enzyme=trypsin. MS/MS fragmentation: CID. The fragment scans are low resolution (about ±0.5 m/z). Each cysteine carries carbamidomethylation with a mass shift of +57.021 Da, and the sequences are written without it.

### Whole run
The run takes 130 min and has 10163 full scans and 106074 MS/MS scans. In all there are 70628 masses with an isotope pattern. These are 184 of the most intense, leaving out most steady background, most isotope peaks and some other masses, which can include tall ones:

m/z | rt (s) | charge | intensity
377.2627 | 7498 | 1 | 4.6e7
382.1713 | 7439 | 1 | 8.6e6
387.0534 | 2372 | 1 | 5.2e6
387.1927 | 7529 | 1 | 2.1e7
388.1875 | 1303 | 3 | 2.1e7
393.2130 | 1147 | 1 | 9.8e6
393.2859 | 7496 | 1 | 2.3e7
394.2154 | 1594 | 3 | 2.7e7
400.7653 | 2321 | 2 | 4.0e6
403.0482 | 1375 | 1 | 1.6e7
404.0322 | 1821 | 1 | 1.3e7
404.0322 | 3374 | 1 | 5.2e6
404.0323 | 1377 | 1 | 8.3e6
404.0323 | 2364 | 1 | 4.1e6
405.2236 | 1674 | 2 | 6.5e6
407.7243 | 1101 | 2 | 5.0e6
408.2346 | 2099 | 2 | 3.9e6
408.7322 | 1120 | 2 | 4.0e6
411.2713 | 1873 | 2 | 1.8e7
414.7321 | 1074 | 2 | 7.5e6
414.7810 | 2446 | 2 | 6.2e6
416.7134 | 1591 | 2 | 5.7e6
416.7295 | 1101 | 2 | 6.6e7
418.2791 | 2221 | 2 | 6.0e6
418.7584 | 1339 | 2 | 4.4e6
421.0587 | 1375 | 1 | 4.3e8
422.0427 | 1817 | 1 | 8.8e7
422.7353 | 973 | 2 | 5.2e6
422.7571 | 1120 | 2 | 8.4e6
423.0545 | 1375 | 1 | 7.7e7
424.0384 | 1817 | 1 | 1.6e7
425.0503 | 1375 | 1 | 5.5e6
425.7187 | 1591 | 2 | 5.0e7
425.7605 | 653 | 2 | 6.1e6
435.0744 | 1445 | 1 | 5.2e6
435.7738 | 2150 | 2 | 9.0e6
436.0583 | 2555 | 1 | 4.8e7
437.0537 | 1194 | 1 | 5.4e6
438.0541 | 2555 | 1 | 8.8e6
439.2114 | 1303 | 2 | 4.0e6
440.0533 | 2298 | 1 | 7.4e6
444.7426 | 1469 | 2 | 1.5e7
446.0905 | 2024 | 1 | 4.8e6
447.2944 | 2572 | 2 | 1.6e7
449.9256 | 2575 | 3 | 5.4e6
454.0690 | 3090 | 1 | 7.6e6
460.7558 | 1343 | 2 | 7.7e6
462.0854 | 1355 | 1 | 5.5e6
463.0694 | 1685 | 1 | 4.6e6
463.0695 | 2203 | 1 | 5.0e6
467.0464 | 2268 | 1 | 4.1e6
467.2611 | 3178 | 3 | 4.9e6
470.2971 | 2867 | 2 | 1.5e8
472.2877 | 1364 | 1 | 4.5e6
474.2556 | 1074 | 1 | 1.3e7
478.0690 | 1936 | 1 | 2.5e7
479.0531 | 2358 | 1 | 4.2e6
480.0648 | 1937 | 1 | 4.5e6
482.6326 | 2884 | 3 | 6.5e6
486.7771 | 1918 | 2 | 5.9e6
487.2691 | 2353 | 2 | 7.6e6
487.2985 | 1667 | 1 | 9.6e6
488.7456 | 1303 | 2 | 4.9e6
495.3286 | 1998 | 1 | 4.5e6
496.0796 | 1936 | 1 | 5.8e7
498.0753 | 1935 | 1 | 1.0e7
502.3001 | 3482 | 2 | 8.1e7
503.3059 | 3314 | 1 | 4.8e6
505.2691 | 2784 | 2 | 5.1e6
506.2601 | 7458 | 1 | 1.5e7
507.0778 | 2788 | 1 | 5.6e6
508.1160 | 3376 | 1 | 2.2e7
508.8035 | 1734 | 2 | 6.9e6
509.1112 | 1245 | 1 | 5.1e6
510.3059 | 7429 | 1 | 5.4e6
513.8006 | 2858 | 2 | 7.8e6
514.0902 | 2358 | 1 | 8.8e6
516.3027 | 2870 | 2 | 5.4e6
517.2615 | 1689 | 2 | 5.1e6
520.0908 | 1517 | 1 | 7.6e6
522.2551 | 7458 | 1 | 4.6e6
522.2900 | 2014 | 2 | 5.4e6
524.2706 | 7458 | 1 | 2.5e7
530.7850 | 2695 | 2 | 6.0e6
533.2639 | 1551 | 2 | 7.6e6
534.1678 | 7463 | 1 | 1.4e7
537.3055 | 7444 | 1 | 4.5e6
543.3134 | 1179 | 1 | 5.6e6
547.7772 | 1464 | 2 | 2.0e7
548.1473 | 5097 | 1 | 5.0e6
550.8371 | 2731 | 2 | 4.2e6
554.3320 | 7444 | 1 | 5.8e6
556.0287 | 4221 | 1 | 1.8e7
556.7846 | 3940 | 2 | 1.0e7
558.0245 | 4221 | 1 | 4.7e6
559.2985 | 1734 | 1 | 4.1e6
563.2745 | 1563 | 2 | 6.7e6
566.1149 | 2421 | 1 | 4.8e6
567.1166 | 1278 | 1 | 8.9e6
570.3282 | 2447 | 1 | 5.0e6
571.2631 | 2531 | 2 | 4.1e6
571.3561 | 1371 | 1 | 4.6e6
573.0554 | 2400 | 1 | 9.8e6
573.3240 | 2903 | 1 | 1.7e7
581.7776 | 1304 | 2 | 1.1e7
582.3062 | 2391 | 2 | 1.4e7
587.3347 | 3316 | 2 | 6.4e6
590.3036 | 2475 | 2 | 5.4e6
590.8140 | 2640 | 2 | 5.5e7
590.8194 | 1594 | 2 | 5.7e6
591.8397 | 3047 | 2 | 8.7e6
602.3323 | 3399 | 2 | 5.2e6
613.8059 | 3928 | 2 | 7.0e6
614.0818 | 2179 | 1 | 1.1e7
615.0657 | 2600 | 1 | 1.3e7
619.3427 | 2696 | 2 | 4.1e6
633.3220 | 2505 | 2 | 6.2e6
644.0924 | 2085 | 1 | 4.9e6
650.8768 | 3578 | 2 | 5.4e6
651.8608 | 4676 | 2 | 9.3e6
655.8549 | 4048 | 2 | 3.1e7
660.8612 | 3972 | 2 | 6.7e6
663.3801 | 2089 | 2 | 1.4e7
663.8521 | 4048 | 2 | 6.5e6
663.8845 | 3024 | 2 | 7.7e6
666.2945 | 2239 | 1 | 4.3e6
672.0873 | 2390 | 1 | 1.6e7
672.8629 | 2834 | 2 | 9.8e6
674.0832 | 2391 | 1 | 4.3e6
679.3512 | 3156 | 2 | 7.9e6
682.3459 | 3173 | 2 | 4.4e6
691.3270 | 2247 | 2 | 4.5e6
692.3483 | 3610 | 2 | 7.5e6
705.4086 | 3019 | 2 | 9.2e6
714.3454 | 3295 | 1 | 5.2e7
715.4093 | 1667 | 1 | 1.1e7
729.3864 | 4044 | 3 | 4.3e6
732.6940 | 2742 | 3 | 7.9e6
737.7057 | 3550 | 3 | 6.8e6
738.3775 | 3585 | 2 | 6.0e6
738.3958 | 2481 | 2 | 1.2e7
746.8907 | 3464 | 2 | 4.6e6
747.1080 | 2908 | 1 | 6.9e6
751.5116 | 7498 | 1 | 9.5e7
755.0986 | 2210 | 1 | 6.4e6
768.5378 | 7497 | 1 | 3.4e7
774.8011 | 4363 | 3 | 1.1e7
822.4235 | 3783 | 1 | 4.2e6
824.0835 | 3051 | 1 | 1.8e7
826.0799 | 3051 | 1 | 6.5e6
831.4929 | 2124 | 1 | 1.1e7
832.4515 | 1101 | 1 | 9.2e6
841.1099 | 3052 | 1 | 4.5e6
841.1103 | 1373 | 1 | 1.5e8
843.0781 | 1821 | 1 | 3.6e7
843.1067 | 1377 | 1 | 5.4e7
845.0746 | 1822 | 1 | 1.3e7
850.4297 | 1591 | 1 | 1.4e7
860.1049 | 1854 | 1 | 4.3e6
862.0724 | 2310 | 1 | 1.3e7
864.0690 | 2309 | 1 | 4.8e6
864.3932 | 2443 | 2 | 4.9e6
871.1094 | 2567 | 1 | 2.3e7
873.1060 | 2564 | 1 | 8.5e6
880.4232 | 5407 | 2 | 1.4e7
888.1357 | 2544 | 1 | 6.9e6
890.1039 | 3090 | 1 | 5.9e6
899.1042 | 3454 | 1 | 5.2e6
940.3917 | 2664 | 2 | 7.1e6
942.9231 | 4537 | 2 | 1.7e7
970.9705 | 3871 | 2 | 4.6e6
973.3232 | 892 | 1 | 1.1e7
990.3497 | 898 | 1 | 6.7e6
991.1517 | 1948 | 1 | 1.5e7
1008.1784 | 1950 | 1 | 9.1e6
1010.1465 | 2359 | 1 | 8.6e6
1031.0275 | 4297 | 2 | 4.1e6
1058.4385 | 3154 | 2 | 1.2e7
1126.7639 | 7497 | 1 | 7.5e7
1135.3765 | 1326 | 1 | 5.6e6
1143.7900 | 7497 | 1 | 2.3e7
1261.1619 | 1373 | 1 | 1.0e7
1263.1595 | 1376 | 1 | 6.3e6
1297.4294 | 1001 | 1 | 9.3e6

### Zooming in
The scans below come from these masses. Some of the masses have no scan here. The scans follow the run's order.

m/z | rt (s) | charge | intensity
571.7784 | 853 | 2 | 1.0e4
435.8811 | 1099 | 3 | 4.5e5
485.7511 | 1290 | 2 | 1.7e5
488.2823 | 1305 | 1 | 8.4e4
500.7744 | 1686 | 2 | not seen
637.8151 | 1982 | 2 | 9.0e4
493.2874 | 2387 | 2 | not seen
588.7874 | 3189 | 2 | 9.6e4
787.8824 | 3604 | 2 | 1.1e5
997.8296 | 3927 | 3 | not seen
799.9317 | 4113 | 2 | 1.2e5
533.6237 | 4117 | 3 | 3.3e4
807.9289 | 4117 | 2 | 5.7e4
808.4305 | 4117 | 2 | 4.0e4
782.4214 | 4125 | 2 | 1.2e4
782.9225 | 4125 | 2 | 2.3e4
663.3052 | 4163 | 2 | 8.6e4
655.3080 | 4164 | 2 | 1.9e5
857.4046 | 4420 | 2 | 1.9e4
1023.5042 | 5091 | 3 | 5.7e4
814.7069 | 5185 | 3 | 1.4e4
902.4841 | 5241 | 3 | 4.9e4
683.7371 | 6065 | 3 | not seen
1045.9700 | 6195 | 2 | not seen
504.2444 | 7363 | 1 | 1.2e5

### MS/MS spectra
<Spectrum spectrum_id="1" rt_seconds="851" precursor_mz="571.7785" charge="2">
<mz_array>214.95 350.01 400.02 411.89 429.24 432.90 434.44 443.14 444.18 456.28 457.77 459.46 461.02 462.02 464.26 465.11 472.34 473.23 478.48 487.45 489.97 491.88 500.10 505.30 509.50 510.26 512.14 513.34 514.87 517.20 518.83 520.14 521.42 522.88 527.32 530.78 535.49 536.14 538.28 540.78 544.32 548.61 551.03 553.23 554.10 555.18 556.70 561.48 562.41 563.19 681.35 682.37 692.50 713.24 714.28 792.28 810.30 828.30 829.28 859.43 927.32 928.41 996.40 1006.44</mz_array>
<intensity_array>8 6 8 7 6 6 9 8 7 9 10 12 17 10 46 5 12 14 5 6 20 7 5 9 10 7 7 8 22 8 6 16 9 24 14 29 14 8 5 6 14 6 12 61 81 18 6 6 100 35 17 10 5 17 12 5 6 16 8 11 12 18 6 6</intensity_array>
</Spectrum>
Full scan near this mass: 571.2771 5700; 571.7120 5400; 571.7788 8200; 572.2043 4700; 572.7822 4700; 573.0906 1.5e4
Candidates, best first:
1. LTVDHDQGEK with an M+1 precursor, near certain
Peaks accounted for: 713.24 (y6); 828.30 (y7); 927.32 (y8); 464.26 (y8(2+)); 514.87 (y9(2+)); 214.95 (b2); 429.24 (b4); 681.35 (b6); 443.14 (y4-18); 810.30 (y7-18); 792.28 (b7-17); 538.28 (a5); 562.41 (precursor-18(2+)); 682.37 (b6+i); 829.28 (y7+i)

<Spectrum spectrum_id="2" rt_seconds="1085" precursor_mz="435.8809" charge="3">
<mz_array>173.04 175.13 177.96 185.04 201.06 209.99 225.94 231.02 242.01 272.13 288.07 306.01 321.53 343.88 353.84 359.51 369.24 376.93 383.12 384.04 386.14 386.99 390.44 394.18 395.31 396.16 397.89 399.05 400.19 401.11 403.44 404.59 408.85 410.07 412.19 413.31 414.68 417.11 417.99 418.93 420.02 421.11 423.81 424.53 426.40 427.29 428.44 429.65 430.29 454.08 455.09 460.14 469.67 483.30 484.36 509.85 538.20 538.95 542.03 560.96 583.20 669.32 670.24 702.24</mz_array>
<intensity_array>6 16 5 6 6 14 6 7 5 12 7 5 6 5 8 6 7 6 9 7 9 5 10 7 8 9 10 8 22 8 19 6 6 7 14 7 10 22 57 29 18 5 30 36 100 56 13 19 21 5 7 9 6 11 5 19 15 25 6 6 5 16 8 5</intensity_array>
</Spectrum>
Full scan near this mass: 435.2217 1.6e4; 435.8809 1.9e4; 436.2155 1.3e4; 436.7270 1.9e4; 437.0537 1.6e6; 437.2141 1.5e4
Candidates, best first:
1. DDGPRPGQGGPPR, near certain
Peaks accounted for: 175.13 (y1); 272.13 (y2); 369.24 (y3); 426.40 (y4); 483.30 (y5); 383.12 (y8(2+)); 509.85 (y10(2+)); 538.20 (y11(2+)); 397.89 (y12(3+)); 231.02 (b2); 288.07 (b3); 412.19 (b8(2+)); 403.44 (b8-18(2+)); 430.29 (precursor-18(3+))

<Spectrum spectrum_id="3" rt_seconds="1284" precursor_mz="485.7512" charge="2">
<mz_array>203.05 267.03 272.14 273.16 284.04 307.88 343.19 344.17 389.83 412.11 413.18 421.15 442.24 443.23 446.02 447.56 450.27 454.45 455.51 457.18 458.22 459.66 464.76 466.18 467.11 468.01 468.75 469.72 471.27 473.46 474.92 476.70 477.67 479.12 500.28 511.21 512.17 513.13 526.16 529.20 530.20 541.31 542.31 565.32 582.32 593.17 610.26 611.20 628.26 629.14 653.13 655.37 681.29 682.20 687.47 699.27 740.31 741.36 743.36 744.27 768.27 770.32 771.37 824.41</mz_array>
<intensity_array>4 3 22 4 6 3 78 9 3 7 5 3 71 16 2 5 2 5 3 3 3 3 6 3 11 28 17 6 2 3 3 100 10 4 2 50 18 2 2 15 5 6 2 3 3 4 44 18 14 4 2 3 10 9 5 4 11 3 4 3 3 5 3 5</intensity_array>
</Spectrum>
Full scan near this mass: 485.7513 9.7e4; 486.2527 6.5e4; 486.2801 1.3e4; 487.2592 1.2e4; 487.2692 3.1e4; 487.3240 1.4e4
Candidates, best first:
1. EADNVVAPR, near certain
Peaks accounted for: 272.14 (y2); 343.19 (y3); 442.24 (y4); 541.31 (y5); 655.37 (y6); 770.32 (y7); 529.20 (b5); 628.26 (b6); 699.27 (b7); 824.41 (y8-17); 412.11 (b4-18); 511.21 (b5-18); 610.26 (b6-18); 681.29 (b7-18); 476.70 (precursor-18(2+)); 443.23 (y4+i); 530.20 (b5+i); 542.31 (y5+i); 629.14 (b6+i); 771.37 (y7+i)

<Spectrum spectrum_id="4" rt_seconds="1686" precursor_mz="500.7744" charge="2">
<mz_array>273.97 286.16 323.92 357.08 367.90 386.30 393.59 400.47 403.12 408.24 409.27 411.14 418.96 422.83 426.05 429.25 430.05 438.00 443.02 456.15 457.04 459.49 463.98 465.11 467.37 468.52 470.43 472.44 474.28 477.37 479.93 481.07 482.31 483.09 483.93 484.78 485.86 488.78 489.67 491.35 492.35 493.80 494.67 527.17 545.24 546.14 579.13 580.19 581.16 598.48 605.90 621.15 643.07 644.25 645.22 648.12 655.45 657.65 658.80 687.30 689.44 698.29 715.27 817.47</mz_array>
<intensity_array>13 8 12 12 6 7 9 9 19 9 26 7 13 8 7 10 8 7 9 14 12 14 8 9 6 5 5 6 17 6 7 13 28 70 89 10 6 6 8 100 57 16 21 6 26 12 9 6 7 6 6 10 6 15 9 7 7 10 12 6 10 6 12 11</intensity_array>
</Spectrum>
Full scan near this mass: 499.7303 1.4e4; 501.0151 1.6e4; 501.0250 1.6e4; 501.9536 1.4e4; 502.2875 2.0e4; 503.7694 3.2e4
Candidates, best first:
1. VGEAVAAVER, near certain
Peaks accounted for: 403.12 (y3); 474.28 (y4); 545.24 (y5); 644.25 (y6); 715.27 (y7); 357.08 (b4); 456.15 (b5); 698.29 (y7-17); 491.35 (precursor-18(2+)); 546.14 (y5+i)

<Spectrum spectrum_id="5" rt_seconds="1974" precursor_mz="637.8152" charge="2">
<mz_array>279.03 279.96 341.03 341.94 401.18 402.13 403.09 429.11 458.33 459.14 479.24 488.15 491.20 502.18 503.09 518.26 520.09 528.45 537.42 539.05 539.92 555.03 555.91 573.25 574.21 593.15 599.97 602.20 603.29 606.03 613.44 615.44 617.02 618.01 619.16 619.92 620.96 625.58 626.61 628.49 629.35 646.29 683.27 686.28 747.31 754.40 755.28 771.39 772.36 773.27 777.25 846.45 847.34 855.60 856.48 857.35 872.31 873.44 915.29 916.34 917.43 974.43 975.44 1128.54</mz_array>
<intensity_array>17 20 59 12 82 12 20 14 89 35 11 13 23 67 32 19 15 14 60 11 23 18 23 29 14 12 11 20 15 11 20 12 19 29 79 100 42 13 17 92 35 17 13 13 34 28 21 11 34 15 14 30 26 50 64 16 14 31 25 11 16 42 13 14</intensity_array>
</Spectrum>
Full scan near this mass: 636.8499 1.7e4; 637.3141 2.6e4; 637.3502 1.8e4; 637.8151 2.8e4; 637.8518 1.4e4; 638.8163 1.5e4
Candidates, best first:
1. EAVQCLATPER with an M+1 precursor, near certain
Peaks accounted for: 401.18 (y3); 502.18 (y4); 573.25 (y5); 686.28 (y6); 846.45 (y7); 974.43 (y8); 537.42 (y9(2+)); 772.36 (b7); 873.44 (b8); 683.27 (b6-18); 754.40 (b7-18); 628.49 (precursor-18(2+)); 402.13 (y3+i); 574.21 (y5+i); 773.27 (b7+i); 975.44 (y8+i)

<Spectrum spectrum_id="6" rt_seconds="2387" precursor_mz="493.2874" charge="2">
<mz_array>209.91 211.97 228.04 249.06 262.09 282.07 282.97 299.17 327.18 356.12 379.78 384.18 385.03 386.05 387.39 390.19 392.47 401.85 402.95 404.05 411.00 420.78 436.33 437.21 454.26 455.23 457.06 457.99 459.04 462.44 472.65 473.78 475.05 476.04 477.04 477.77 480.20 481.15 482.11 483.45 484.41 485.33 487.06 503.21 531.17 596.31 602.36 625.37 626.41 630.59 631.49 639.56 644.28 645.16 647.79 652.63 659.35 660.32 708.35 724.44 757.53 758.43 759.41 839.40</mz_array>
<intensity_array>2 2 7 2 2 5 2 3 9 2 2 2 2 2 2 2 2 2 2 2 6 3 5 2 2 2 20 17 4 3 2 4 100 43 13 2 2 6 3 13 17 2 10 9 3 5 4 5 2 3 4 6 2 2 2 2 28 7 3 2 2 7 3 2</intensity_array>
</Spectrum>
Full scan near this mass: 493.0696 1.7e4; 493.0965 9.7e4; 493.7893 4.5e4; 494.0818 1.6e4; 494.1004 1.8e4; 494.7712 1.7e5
Candidates, best first:
1. GGLVGVIQDK, near certain
Peaks accounted for: 262.09 (y2); 390.19 (y3); 503.21 (y4); 602.36 (y5); 659.35 (y6); 758.43 (y7); 228.04 (b3); 327.18 (b4); 384.18 (b5); 483.45 (b6); 596.31 (b7); 724.44 (b8); 839.40 (b9); 299.17 (a4); 455.23 (a6); 484.41 (precursor-18(2+)); 660.32 (y6+i); 759.41 (y7+i)

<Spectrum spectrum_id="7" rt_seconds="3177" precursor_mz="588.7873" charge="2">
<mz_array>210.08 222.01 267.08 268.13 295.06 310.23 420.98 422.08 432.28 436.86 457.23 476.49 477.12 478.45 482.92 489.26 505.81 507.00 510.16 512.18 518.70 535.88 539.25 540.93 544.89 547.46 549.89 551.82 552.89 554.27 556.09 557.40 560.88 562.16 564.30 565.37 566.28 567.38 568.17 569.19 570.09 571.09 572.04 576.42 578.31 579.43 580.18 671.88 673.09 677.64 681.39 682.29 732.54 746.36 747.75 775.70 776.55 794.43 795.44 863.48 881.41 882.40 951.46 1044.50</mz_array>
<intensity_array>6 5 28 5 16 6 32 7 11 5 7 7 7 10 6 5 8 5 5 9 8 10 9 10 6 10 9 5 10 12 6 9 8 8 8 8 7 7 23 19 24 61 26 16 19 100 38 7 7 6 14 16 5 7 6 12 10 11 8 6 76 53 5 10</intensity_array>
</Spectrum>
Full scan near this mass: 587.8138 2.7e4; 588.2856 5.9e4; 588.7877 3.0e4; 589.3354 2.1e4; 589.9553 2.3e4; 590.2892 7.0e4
Candidates, best first:
1. MYSLIEEYK with an M+1 precursor, near certain
Peaks accounted for: 310.23 (y2); 568.17 (y4); 681.39 (y5); 794.43 (y6); 881.41 (y7); 1044.50 (y8); 295.06 (b2); 863.48 (y7-18); 477.12 (b4-18); 267.08 (a2); 579.43 (precursor-18(2+)); 580.18 (precursor-17(2+)); 882.40 (y7+i)

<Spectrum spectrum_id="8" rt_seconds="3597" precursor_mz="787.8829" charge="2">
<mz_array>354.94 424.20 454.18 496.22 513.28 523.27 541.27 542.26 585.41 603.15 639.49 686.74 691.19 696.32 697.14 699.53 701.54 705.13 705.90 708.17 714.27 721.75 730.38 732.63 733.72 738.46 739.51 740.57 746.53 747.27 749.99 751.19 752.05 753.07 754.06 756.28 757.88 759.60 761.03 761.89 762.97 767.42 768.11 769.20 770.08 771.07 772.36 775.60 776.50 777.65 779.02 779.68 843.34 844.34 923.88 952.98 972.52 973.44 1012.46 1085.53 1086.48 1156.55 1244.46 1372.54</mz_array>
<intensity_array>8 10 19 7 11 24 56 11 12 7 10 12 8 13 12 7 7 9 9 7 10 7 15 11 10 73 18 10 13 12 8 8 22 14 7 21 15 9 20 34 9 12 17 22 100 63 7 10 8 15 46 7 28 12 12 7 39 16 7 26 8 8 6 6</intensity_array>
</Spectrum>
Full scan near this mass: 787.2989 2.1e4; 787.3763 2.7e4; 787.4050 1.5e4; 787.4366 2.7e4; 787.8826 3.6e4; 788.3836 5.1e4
Candidates, best first:
1. TTSEALESFDYIAK, near certain
Peaks accounted for: 756.28 (y6); 843.34 (y7); 972.52 (y8); 1085.53 (y9); 1156.55 (y10); 1372.54 (y12); 686.74 (y12(2+)); 603.15 (b6); 1244.46 (b11); 585.41 (b6-18); 714.27 (b7-18); 779.02 (precursor-18(2+)); 844.34 (y7+i); 973.44 (y8+i); 1086.48 (y9+i)

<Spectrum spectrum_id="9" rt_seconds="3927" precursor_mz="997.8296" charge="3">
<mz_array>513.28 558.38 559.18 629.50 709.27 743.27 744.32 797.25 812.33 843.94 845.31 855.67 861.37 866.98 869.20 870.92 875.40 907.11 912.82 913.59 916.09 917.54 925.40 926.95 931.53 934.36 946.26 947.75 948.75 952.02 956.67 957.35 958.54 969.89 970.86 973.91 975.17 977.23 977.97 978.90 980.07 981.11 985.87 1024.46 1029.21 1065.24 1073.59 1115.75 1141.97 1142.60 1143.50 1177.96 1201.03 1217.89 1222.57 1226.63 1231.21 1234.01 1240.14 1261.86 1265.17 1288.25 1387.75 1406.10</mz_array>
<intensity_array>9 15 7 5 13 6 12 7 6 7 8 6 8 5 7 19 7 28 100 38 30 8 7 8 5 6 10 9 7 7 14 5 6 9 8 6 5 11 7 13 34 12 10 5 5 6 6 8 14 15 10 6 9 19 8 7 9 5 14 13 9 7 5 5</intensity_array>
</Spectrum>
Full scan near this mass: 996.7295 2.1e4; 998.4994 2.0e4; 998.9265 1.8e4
Candidates, best first:
1. AAAADIPVPQVEATADPVVETTTDAPAGDAK, very likely
Peaks accounted for: 558.38 (y6); 744.32 (y8); 845.31 (y9); 946.26 (y10); 980.07 (y20(2+)); 1141.97 (y23(2+)); 1240.14 (y25(2+)); 513.28 (b6); 709.27 (b8); 934.36 (b10); 1217.89 (b25(2+)); 870.92 (y18-18(2+)); 1231.21 (y25-18(2+)); 917.54 (b10-17); 1115.75 (b23-18(2+))

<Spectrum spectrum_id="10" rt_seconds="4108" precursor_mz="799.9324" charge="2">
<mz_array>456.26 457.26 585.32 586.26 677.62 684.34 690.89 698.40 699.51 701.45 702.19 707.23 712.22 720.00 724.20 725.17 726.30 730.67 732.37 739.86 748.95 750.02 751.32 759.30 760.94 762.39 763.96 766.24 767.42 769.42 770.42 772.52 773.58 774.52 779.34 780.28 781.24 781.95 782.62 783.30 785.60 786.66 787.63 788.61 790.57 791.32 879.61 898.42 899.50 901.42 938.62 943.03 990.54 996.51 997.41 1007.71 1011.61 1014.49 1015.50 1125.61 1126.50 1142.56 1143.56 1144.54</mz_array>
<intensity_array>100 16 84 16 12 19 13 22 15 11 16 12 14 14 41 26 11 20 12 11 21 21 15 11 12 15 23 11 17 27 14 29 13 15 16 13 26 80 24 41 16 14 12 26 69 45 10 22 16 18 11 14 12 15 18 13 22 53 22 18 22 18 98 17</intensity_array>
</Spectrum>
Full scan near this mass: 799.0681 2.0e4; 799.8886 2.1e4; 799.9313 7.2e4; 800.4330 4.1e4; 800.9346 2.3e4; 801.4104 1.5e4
Candidates, best first:
1. GNSVVMIEALEPIAR, near certain
Peaks accounted for: 456.26 (y4); 585.32 (y5); 698.40 (y6); 769.42 (y7); 898.42 (y8); 1011.61 (y9); 1142.56 (y10); 457.26 (b5); 901.42 (b9); 1014.49 (b10); 1143.56 (b11); 684.34 (b7-17); 996.51 (b10-18); 1126.50 (b11-17); 1125.61 (y10-17 or b11-18); 790.57 (precursor-18(2+)); 586.26 (y5+i); 770.42 (y7+i); 899.50 (y8+i); 1015.50 (b10+i); 1144.54 (b11+i)

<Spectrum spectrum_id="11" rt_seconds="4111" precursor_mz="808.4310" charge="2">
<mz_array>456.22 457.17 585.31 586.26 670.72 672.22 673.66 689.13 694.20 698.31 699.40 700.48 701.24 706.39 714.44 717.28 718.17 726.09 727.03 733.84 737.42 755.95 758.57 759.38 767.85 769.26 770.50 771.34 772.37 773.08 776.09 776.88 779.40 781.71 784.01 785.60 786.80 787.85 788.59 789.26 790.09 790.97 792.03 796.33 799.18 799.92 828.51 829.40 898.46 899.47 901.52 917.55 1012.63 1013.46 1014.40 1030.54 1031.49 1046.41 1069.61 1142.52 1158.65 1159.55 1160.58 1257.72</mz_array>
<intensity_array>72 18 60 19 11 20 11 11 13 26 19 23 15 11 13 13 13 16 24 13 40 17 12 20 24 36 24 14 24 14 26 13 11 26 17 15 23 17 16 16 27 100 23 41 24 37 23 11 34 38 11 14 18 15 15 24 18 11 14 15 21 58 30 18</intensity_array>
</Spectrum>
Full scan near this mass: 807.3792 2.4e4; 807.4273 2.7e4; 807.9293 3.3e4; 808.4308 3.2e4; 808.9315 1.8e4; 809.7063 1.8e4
Candidates, best first:
1. GNSVVM(+15.99)IEALEPIAR with an M+1 precursor, near certain
Peaks accounted for: 456.22 (y4); 585.31 (y5); 698.31 (y6); 769.26 (y7); 898.46 (y8); 1158.65 (y10); 1257.72 (y11); 779.40 (y14(2+)); 457.17 (b5); 717.28 (b7); 917.55 (b9); 1030.54 (b10); 1159.55 (b11); 899.47 (b9-18); 1142.52 (b11-17); 799.18 (precursor-18(2+)); 1031.49 (b10+i); 1160.58 (b11+i)

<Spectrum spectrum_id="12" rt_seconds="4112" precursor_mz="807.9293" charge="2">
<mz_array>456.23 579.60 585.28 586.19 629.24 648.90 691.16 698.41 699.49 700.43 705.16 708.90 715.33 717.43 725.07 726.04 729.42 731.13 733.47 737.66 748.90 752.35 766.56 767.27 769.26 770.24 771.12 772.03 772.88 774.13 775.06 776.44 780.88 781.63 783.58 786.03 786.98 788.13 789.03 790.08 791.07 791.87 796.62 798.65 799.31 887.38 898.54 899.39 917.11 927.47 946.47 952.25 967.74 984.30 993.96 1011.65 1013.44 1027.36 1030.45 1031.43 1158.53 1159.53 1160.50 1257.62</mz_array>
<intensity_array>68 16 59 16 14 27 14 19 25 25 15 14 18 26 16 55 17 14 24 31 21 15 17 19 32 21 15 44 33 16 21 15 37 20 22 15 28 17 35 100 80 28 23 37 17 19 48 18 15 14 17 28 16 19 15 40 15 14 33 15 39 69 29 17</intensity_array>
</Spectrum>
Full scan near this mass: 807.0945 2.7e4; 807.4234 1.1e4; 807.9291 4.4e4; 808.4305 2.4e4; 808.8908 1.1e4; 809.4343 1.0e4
Compared with scan 10, this peptide measures about 15.99 Da heavier. The peaks in common include scan 10's y4, y5, y6, y7, y8 and y9. Shifted by that mass: scan 10's b10 to 1030.45, b11 to 1159.53, y10 to 1158.53.
Candidates, best first:
1. GNSVVM(+15.99)IEALEPIAR, near certain
Peaks accounted for: 456.23 (y4); 585.28 (y5); 698.41 (y6); 769.26 (y7); 898.54 (y8); 1011.65 (y9); 1158.53 (y10); 1257.62 (y11); 717.43 (b7); 1030.45 (b10); 1159.53 (b11); 752.35 (y7-17); 1013.44 (b10-17); 798.65 (precursor-18(2+)); 770.24 (y7+i); 1031.43 (b10+i); 1160.50 (b11+i)

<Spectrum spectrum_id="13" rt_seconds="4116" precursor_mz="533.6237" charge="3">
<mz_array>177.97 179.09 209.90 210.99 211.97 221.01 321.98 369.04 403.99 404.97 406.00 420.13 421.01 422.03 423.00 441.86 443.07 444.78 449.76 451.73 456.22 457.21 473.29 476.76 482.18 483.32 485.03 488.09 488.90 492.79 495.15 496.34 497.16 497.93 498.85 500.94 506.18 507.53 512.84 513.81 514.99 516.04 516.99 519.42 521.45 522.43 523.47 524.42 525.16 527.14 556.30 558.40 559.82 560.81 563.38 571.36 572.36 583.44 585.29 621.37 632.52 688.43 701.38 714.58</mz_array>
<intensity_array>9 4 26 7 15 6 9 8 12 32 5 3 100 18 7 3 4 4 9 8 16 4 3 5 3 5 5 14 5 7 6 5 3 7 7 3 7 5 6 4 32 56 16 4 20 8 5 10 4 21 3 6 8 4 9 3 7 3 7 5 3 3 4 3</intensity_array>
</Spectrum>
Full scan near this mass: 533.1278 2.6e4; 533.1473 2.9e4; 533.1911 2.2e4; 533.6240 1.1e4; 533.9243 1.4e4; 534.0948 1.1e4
Relative to scan 12, this peptide measures about 15.99 Da lighter. The peaks in common include scan 12's y4 and y5. Shifted by that mass: that scan's b7 to 701.38.
Candidates, best first:
1. GNSVVMIEALEPIAR, very likely
Peaks accounted for: 456.22 (y4); 585.29 (y5); 449.76 (y8(2+)); 701.38 (b7)

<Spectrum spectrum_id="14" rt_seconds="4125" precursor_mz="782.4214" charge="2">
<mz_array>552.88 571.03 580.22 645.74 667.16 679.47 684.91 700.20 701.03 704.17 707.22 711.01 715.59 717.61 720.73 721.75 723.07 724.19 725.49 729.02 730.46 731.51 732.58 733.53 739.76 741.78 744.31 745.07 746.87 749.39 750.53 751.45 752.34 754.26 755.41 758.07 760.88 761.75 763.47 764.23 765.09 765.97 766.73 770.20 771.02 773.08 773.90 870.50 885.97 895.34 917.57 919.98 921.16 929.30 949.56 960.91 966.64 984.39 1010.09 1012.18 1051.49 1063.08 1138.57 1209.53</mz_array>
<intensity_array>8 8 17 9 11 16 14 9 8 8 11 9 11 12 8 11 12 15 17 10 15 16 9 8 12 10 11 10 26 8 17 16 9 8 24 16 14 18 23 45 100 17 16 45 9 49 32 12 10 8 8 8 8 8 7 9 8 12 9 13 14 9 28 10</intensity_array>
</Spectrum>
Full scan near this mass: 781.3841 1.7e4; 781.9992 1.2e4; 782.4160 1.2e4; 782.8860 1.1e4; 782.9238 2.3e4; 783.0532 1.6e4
Candidates, best first:
1. GLLAASDGSLVEIYR, near certain
Peaks accounted for: 580.22 (y4); 679.47 (y5); 1051.49 (y9); 1138.57 (y10); 1209.53 (y11); 773.08 (precursor-18(2+))

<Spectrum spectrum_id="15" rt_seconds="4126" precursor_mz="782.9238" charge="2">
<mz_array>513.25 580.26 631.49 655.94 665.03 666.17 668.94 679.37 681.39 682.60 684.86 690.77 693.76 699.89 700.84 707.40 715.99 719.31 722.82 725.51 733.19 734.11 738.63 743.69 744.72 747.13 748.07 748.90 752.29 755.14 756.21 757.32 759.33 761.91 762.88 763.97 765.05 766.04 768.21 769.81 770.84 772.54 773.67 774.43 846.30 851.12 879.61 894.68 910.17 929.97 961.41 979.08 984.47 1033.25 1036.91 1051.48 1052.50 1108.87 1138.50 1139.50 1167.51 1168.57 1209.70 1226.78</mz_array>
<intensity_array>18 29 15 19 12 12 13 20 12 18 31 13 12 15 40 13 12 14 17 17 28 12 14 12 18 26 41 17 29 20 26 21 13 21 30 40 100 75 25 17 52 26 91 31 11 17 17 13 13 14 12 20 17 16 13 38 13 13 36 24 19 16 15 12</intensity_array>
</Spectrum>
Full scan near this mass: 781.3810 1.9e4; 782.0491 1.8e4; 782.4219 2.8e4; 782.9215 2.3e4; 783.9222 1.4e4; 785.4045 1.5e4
Candidates, best first:
1. GLLAASDGSLVEIYR with an M+1 precursor, near certain
Peaks accounted for: 580.26 (y4); 679.37 (y5); 1051.48 (y9); 1138.50 (y10); 1209.70 (y11); 513.25 (b6); 984.47 (b11); 773.67 (precursor-18(2+)); 1052.50 (y9+i); 1139.50 (y10+i)

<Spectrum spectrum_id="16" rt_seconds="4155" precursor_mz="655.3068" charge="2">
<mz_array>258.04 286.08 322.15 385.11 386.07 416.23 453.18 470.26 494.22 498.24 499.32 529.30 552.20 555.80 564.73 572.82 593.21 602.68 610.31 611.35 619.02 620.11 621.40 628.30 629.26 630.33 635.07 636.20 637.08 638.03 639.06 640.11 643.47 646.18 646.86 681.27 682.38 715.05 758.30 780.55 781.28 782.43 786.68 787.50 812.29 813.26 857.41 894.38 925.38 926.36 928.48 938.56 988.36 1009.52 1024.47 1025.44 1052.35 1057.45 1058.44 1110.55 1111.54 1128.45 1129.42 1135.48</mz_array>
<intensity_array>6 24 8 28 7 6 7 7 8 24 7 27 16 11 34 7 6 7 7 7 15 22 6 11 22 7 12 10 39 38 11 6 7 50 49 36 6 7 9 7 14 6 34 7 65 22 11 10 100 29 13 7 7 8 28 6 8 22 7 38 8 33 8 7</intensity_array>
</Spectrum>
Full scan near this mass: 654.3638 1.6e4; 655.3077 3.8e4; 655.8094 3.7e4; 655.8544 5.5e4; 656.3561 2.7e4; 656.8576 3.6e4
Candidates, best first:
1. DGLVLMEDDFR, near certain
Peaks accounted for: 322.15 (y2); 552.20 (y4); 681.27 (y5); 812.29 (y6); 925.38 (y7); 1024.47 (y8); 286.08 (b3); 385.11 (b4); 498.24 (b5); 629.26 (b6); 758.30 (b7); 988.36 (b9); 1135.48 (b10); 258.04 (a3); 470.26 (a5); 646.18 (precursor-18(2+)); 386.07 (b4+i); 499.32 (b5+i); 630.33 (b6+i); 682.38 (y5+i); 813.26 (y6+i); 926.36 (y7+i); 1025.44 (y8+i)

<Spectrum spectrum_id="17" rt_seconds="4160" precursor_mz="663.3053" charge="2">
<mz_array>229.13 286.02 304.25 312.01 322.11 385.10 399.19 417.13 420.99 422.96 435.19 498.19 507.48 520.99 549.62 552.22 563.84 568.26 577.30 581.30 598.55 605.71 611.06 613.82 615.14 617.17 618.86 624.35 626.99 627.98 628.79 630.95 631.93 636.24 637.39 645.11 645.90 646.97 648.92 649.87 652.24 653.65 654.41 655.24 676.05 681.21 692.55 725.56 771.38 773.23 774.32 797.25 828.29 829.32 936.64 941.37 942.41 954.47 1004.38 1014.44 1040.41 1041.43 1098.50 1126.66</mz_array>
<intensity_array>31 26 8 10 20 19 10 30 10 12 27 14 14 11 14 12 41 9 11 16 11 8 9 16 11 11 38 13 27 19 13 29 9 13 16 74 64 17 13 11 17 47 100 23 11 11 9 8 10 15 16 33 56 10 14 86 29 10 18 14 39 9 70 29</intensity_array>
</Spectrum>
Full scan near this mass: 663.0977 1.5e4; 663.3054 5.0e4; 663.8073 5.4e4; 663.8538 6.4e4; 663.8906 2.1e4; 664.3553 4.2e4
Against scan 16, this peptide measures about 16.00 Da heavier. The peaks in common include scan 16's b3, b4, b5, y2, y4 and y5. Moved by the same mass: that scan's b7 to 774.32, b9 to 1004.38, y6 to 828.29, y7 to 941.37, y8 to 1040.41.
Candidates, best first:
1. DGLVLM(+15.99)EDDFR, near certain
Peaks accounted for: 322.11 (y2); 552.22 (y4); 681.21 (y5); 828.29 (y6); 941.37 (y7); 1040.41 (y8); 577.30 (y9(2+)); 605.71 (y10(2+)); 286.02 (b3); 385.10 (b4); 498.19 (b5); 774.32 (b7); 1004.38 (b9); 654.41 (precursor-18(2+)); 829.32 (y6+i); 942.41 (y7+i); 1041.43 (y8+i)

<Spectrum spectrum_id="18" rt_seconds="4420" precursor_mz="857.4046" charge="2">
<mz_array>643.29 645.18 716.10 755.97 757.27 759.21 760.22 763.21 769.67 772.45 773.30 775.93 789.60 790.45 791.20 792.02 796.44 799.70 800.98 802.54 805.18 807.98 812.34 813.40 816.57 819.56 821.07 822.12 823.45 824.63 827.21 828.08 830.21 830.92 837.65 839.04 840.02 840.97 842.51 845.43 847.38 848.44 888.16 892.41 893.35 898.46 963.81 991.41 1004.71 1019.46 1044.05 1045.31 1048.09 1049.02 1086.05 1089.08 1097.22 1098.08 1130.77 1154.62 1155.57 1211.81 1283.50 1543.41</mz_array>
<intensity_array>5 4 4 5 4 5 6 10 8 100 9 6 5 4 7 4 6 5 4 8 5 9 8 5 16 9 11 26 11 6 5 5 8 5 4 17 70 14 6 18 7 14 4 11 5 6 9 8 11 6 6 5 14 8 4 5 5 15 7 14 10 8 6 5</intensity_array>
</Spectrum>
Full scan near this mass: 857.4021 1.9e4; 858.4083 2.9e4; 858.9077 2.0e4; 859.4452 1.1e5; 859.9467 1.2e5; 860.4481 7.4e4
Candidates, best first:
1. GLPYEYVEEDLMAGK, very likely
Peaks accounted for: 763.21 (y7); 892.41 (y8); 991.41 (y9); 1154.62 (y10); 1283.50 (y11); 772.45 (y13(2+)); 822.12 (b7); 848.44 (precursor-18(2+)); 893.35 (y8+i); 1155.57 (y10+i)

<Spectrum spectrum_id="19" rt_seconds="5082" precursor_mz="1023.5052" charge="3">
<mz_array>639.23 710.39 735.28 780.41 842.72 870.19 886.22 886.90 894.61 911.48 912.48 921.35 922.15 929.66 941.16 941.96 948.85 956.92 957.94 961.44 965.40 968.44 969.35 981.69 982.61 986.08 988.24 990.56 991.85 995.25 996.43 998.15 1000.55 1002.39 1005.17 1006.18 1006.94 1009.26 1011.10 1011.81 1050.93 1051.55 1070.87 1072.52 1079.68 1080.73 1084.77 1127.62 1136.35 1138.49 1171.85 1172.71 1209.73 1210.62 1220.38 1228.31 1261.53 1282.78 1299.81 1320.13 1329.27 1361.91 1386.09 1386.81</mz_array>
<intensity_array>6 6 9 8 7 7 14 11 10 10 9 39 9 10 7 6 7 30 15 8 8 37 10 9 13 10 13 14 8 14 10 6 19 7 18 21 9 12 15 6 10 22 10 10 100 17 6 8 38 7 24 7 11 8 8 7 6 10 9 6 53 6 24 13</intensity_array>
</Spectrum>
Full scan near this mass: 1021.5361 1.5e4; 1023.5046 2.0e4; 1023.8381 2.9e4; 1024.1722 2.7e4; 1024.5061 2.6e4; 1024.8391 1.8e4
Candidates, best first:
1. NALLSDIAIGTSAAPTFFPAHYFETNDGK, very likely
Peaks accounted for: 886.22 (y15(2+)); 921.35 (y16(2+)); 956.92 (y17(2+)); 1000.55 (y18(2+)); 1050.93 (y19(2+)); 1079.68 (y20(2+)); 1136.35 (y21(2+)); 1171.85 (y22(2+)); 1228.31 (y23(2+)); 1329.27 (y25(2+)); 1386.09 (y26(2+)); 911.48 (b9); 968.44 (b10); 1261.53 (y11-17); 1320.13 (y25-18(2+)); 710.39 (b7-17); 780.41 (b8-18); 1209.73 (b13-18); 969.35 (b10+i)

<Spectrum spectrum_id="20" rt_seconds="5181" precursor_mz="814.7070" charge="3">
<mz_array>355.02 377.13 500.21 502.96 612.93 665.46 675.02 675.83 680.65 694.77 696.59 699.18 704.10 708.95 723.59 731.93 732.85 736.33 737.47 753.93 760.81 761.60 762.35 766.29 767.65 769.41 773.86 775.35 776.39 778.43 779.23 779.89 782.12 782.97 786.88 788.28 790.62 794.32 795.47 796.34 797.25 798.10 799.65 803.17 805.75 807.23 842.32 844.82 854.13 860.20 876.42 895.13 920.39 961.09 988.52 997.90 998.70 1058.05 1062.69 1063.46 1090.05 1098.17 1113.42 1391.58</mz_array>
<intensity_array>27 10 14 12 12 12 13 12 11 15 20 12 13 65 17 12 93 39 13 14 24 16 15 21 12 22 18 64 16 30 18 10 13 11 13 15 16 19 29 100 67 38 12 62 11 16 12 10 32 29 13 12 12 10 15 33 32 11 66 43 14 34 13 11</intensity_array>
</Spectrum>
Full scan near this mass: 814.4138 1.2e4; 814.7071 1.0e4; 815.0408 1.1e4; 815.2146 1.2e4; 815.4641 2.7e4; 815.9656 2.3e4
Candidates, best first:
1. MEEQLSAATAEMVMLATEETEK, very likely
Peaks accounted for: 377.13 (y3); 736.33 (y6); 807.23 (y7); 920.39 (y8); 860.20 (b8); 1391.58 (b13); 696.59 (b13(2+)); 854.13 (b16(2+)); 500.21 (b4-18); 842.32 (b8-18); 737.47 (y6+i)

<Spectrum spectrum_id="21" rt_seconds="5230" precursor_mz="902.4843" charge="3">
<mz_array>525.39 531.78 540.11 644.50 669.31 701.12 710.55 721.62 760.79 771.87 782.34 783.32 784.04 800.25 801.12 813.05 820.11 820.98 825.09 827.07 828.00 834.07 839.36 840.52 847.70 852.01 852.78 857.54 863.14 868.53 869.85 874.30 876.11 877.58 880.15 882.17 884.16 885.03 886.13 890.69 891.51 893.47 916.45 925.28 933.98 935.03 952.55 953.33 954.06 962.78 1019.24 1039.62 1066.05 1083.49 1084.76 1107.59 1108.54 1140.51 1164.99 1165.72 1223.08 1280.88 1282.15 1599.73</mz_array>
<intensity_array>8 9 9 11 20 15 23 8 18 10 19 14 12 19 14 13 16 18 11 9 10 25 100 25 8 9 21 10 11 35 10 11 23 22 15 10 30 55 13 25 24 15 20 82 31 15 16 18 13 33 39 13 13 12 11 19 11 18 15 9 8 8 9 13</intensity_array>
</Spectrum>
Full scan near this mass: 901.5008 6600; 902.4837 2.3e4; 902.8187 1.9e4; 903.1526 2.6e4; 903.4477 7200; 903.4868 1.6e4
Candidates, best first:
1. LLSRPDVVNLPTIFTSLGLEYDDK, near certain
Peaks accounted for: 540.11 (y4); 669.31 (y5); 782.34 (y6); 839.36 (y7); 952.55 (y8); 1039.62 (y9); 1140.51 (y10); 1107.59 (b10); 834.07 (b15(2+)); 877.58 (b16(2+)); 933.98 (b17(2+)); 962.78 (b18(2+)); 1019.24 (b19(2+)); 1083.49 (b20(2+)); 1164.99 (b21(2+)); 847.70 (y15-18(2+)); 825.09 (b15-18(2+)); 868.53 (b16-18(2+)); 925.28 (b17-18(2+)); 644.50 (b12-18(2+) or y11(2+)); 701.12 (y12(2+) or b13-18(2+)); 840.52 (y7+i); 1108.54 (b10+i)

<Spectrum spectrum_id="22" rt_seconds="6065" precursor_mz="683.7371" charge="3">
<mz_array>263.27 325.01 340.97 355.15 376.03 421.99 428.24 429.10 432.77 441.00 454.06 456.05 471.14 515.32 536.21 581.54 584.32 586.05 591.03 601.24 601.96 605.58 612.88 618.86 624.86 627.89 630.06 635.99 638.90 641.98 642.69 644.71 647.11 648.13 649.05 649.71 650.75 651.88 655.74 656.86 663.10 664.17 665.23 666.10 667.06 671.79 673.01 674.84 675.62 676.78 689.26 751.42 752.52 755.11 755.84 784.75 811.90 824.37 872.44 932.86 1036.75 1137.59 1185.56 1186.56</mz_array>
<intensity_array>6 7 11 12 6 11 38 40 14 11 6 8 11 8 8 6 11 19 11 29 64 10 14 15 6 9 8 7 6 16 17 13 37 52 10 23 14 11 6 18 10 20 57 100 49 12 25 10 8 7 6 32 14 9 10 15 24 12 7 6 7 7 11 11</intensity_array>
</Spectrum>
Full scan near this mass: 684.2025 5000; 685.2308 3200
Candidates, best first:
1. LVVDFIAQELGLPLLPPSK, toss-up
Peaks accounted for: 428.24 (y4); 751.42 (y7); 432.77 (y8(2+)); 1185.56 (b11); 755.11 (b14(2+)); 673.01 (y13-18(2+)); 584.32 (b11-18(2+)); 811.90 (y15(2+) or b15(2+)); 752.52 (y7+i)

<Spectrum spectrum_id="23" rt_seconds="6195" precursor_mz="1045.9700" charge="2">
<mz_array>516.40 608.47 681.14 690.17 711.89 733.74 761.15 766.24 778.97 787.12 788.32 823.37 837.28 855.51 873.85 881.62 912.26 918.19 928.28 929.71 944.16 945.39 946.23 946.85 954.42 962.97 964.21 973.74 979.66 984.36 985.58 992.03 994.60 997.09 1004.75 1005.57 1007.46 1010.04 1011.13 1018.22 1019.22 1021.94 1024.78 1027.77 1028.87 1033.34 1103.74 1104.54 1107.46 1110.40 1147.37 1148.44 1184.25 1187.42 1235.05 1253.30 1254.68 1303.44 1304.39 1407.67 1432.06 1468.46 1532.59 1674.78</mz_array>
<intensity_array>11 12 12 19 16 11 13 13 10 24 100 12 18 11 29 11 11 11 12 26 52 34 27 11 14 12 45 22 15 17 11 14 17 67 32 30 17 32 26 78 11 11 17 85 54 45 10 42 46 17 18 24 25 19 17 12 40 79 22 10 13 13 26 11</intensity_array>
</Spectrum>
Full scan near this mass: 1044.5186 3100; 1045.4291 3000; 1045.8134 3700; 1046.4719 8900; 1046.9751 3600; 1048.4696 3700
Candidates, best first:
1. DNEYSDLFYGVPWSQGTL, toss-up
Peaks accounted for: 788.32 (y7); 1107.46 (y10); 1254.68 (y11); 837.28 (b7); 984.36 (b8); 1147.37 (b9); 1303.44 (b11); 1187.42 (b10-17); 1304.39 (b11+i)

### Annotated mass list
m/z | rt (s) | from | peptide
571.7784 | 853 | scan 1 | LTVDHDQGEK with an M+1 precursor
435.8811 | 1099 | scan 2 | DDGPRPGQGGPPR
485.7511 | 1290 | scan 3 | EADNVVAPR
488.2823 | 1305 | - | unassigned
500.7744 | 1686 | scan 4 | VGEAVAAVER
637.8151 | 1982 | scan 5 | EAVQCLATPER with an M+1 precursor
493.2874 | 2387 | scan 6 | GGLVGVIQDK
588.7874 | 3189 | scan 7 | MYSLIEEYK with an M+1 precursor
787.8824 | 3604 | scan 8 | TTSEALESFDYIAK
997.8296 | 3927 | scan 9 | AAAADIPVPQVEATADPVVETTTDAPAGDAK
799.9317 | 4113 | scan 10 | GNSVVMIEALEPIAR
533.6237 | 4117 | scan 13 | GNSVVMIEALEPIAR
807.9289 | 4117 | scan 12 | GNSVVM(+15.99)IEALEPIAR
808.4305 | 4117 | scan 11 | GNSVVM(+15.99)IEALEPIAR with an M+1 precursor
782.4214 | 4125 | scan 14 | GLLAASDGSLVEIYR
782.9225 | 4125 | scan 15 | GLLAASDGSLVEIYR with an M+1 precursor
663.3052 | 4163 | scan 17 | DGLVLM(+15.99)EDDFR
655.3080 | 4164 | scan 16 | DGLVLMEDDFR
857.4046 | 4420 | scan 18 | GLPYEYVEEDLMAGK
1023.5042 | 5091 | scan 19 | NALLSDIAIGTSAAPTFFPAHYFETNDGK
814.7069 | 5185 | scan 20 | MEEQLSAATAEMVMLATEETEK
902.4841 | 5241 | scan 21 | LLSRPDVVNLPTIFTSLGLEYDDK
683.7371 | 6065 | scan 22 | LVVDFIAQELGLPLLPPSK (uncertain)
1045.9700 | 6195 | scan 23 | DNEYSDLFYGVPWSQGTL (uncertain)
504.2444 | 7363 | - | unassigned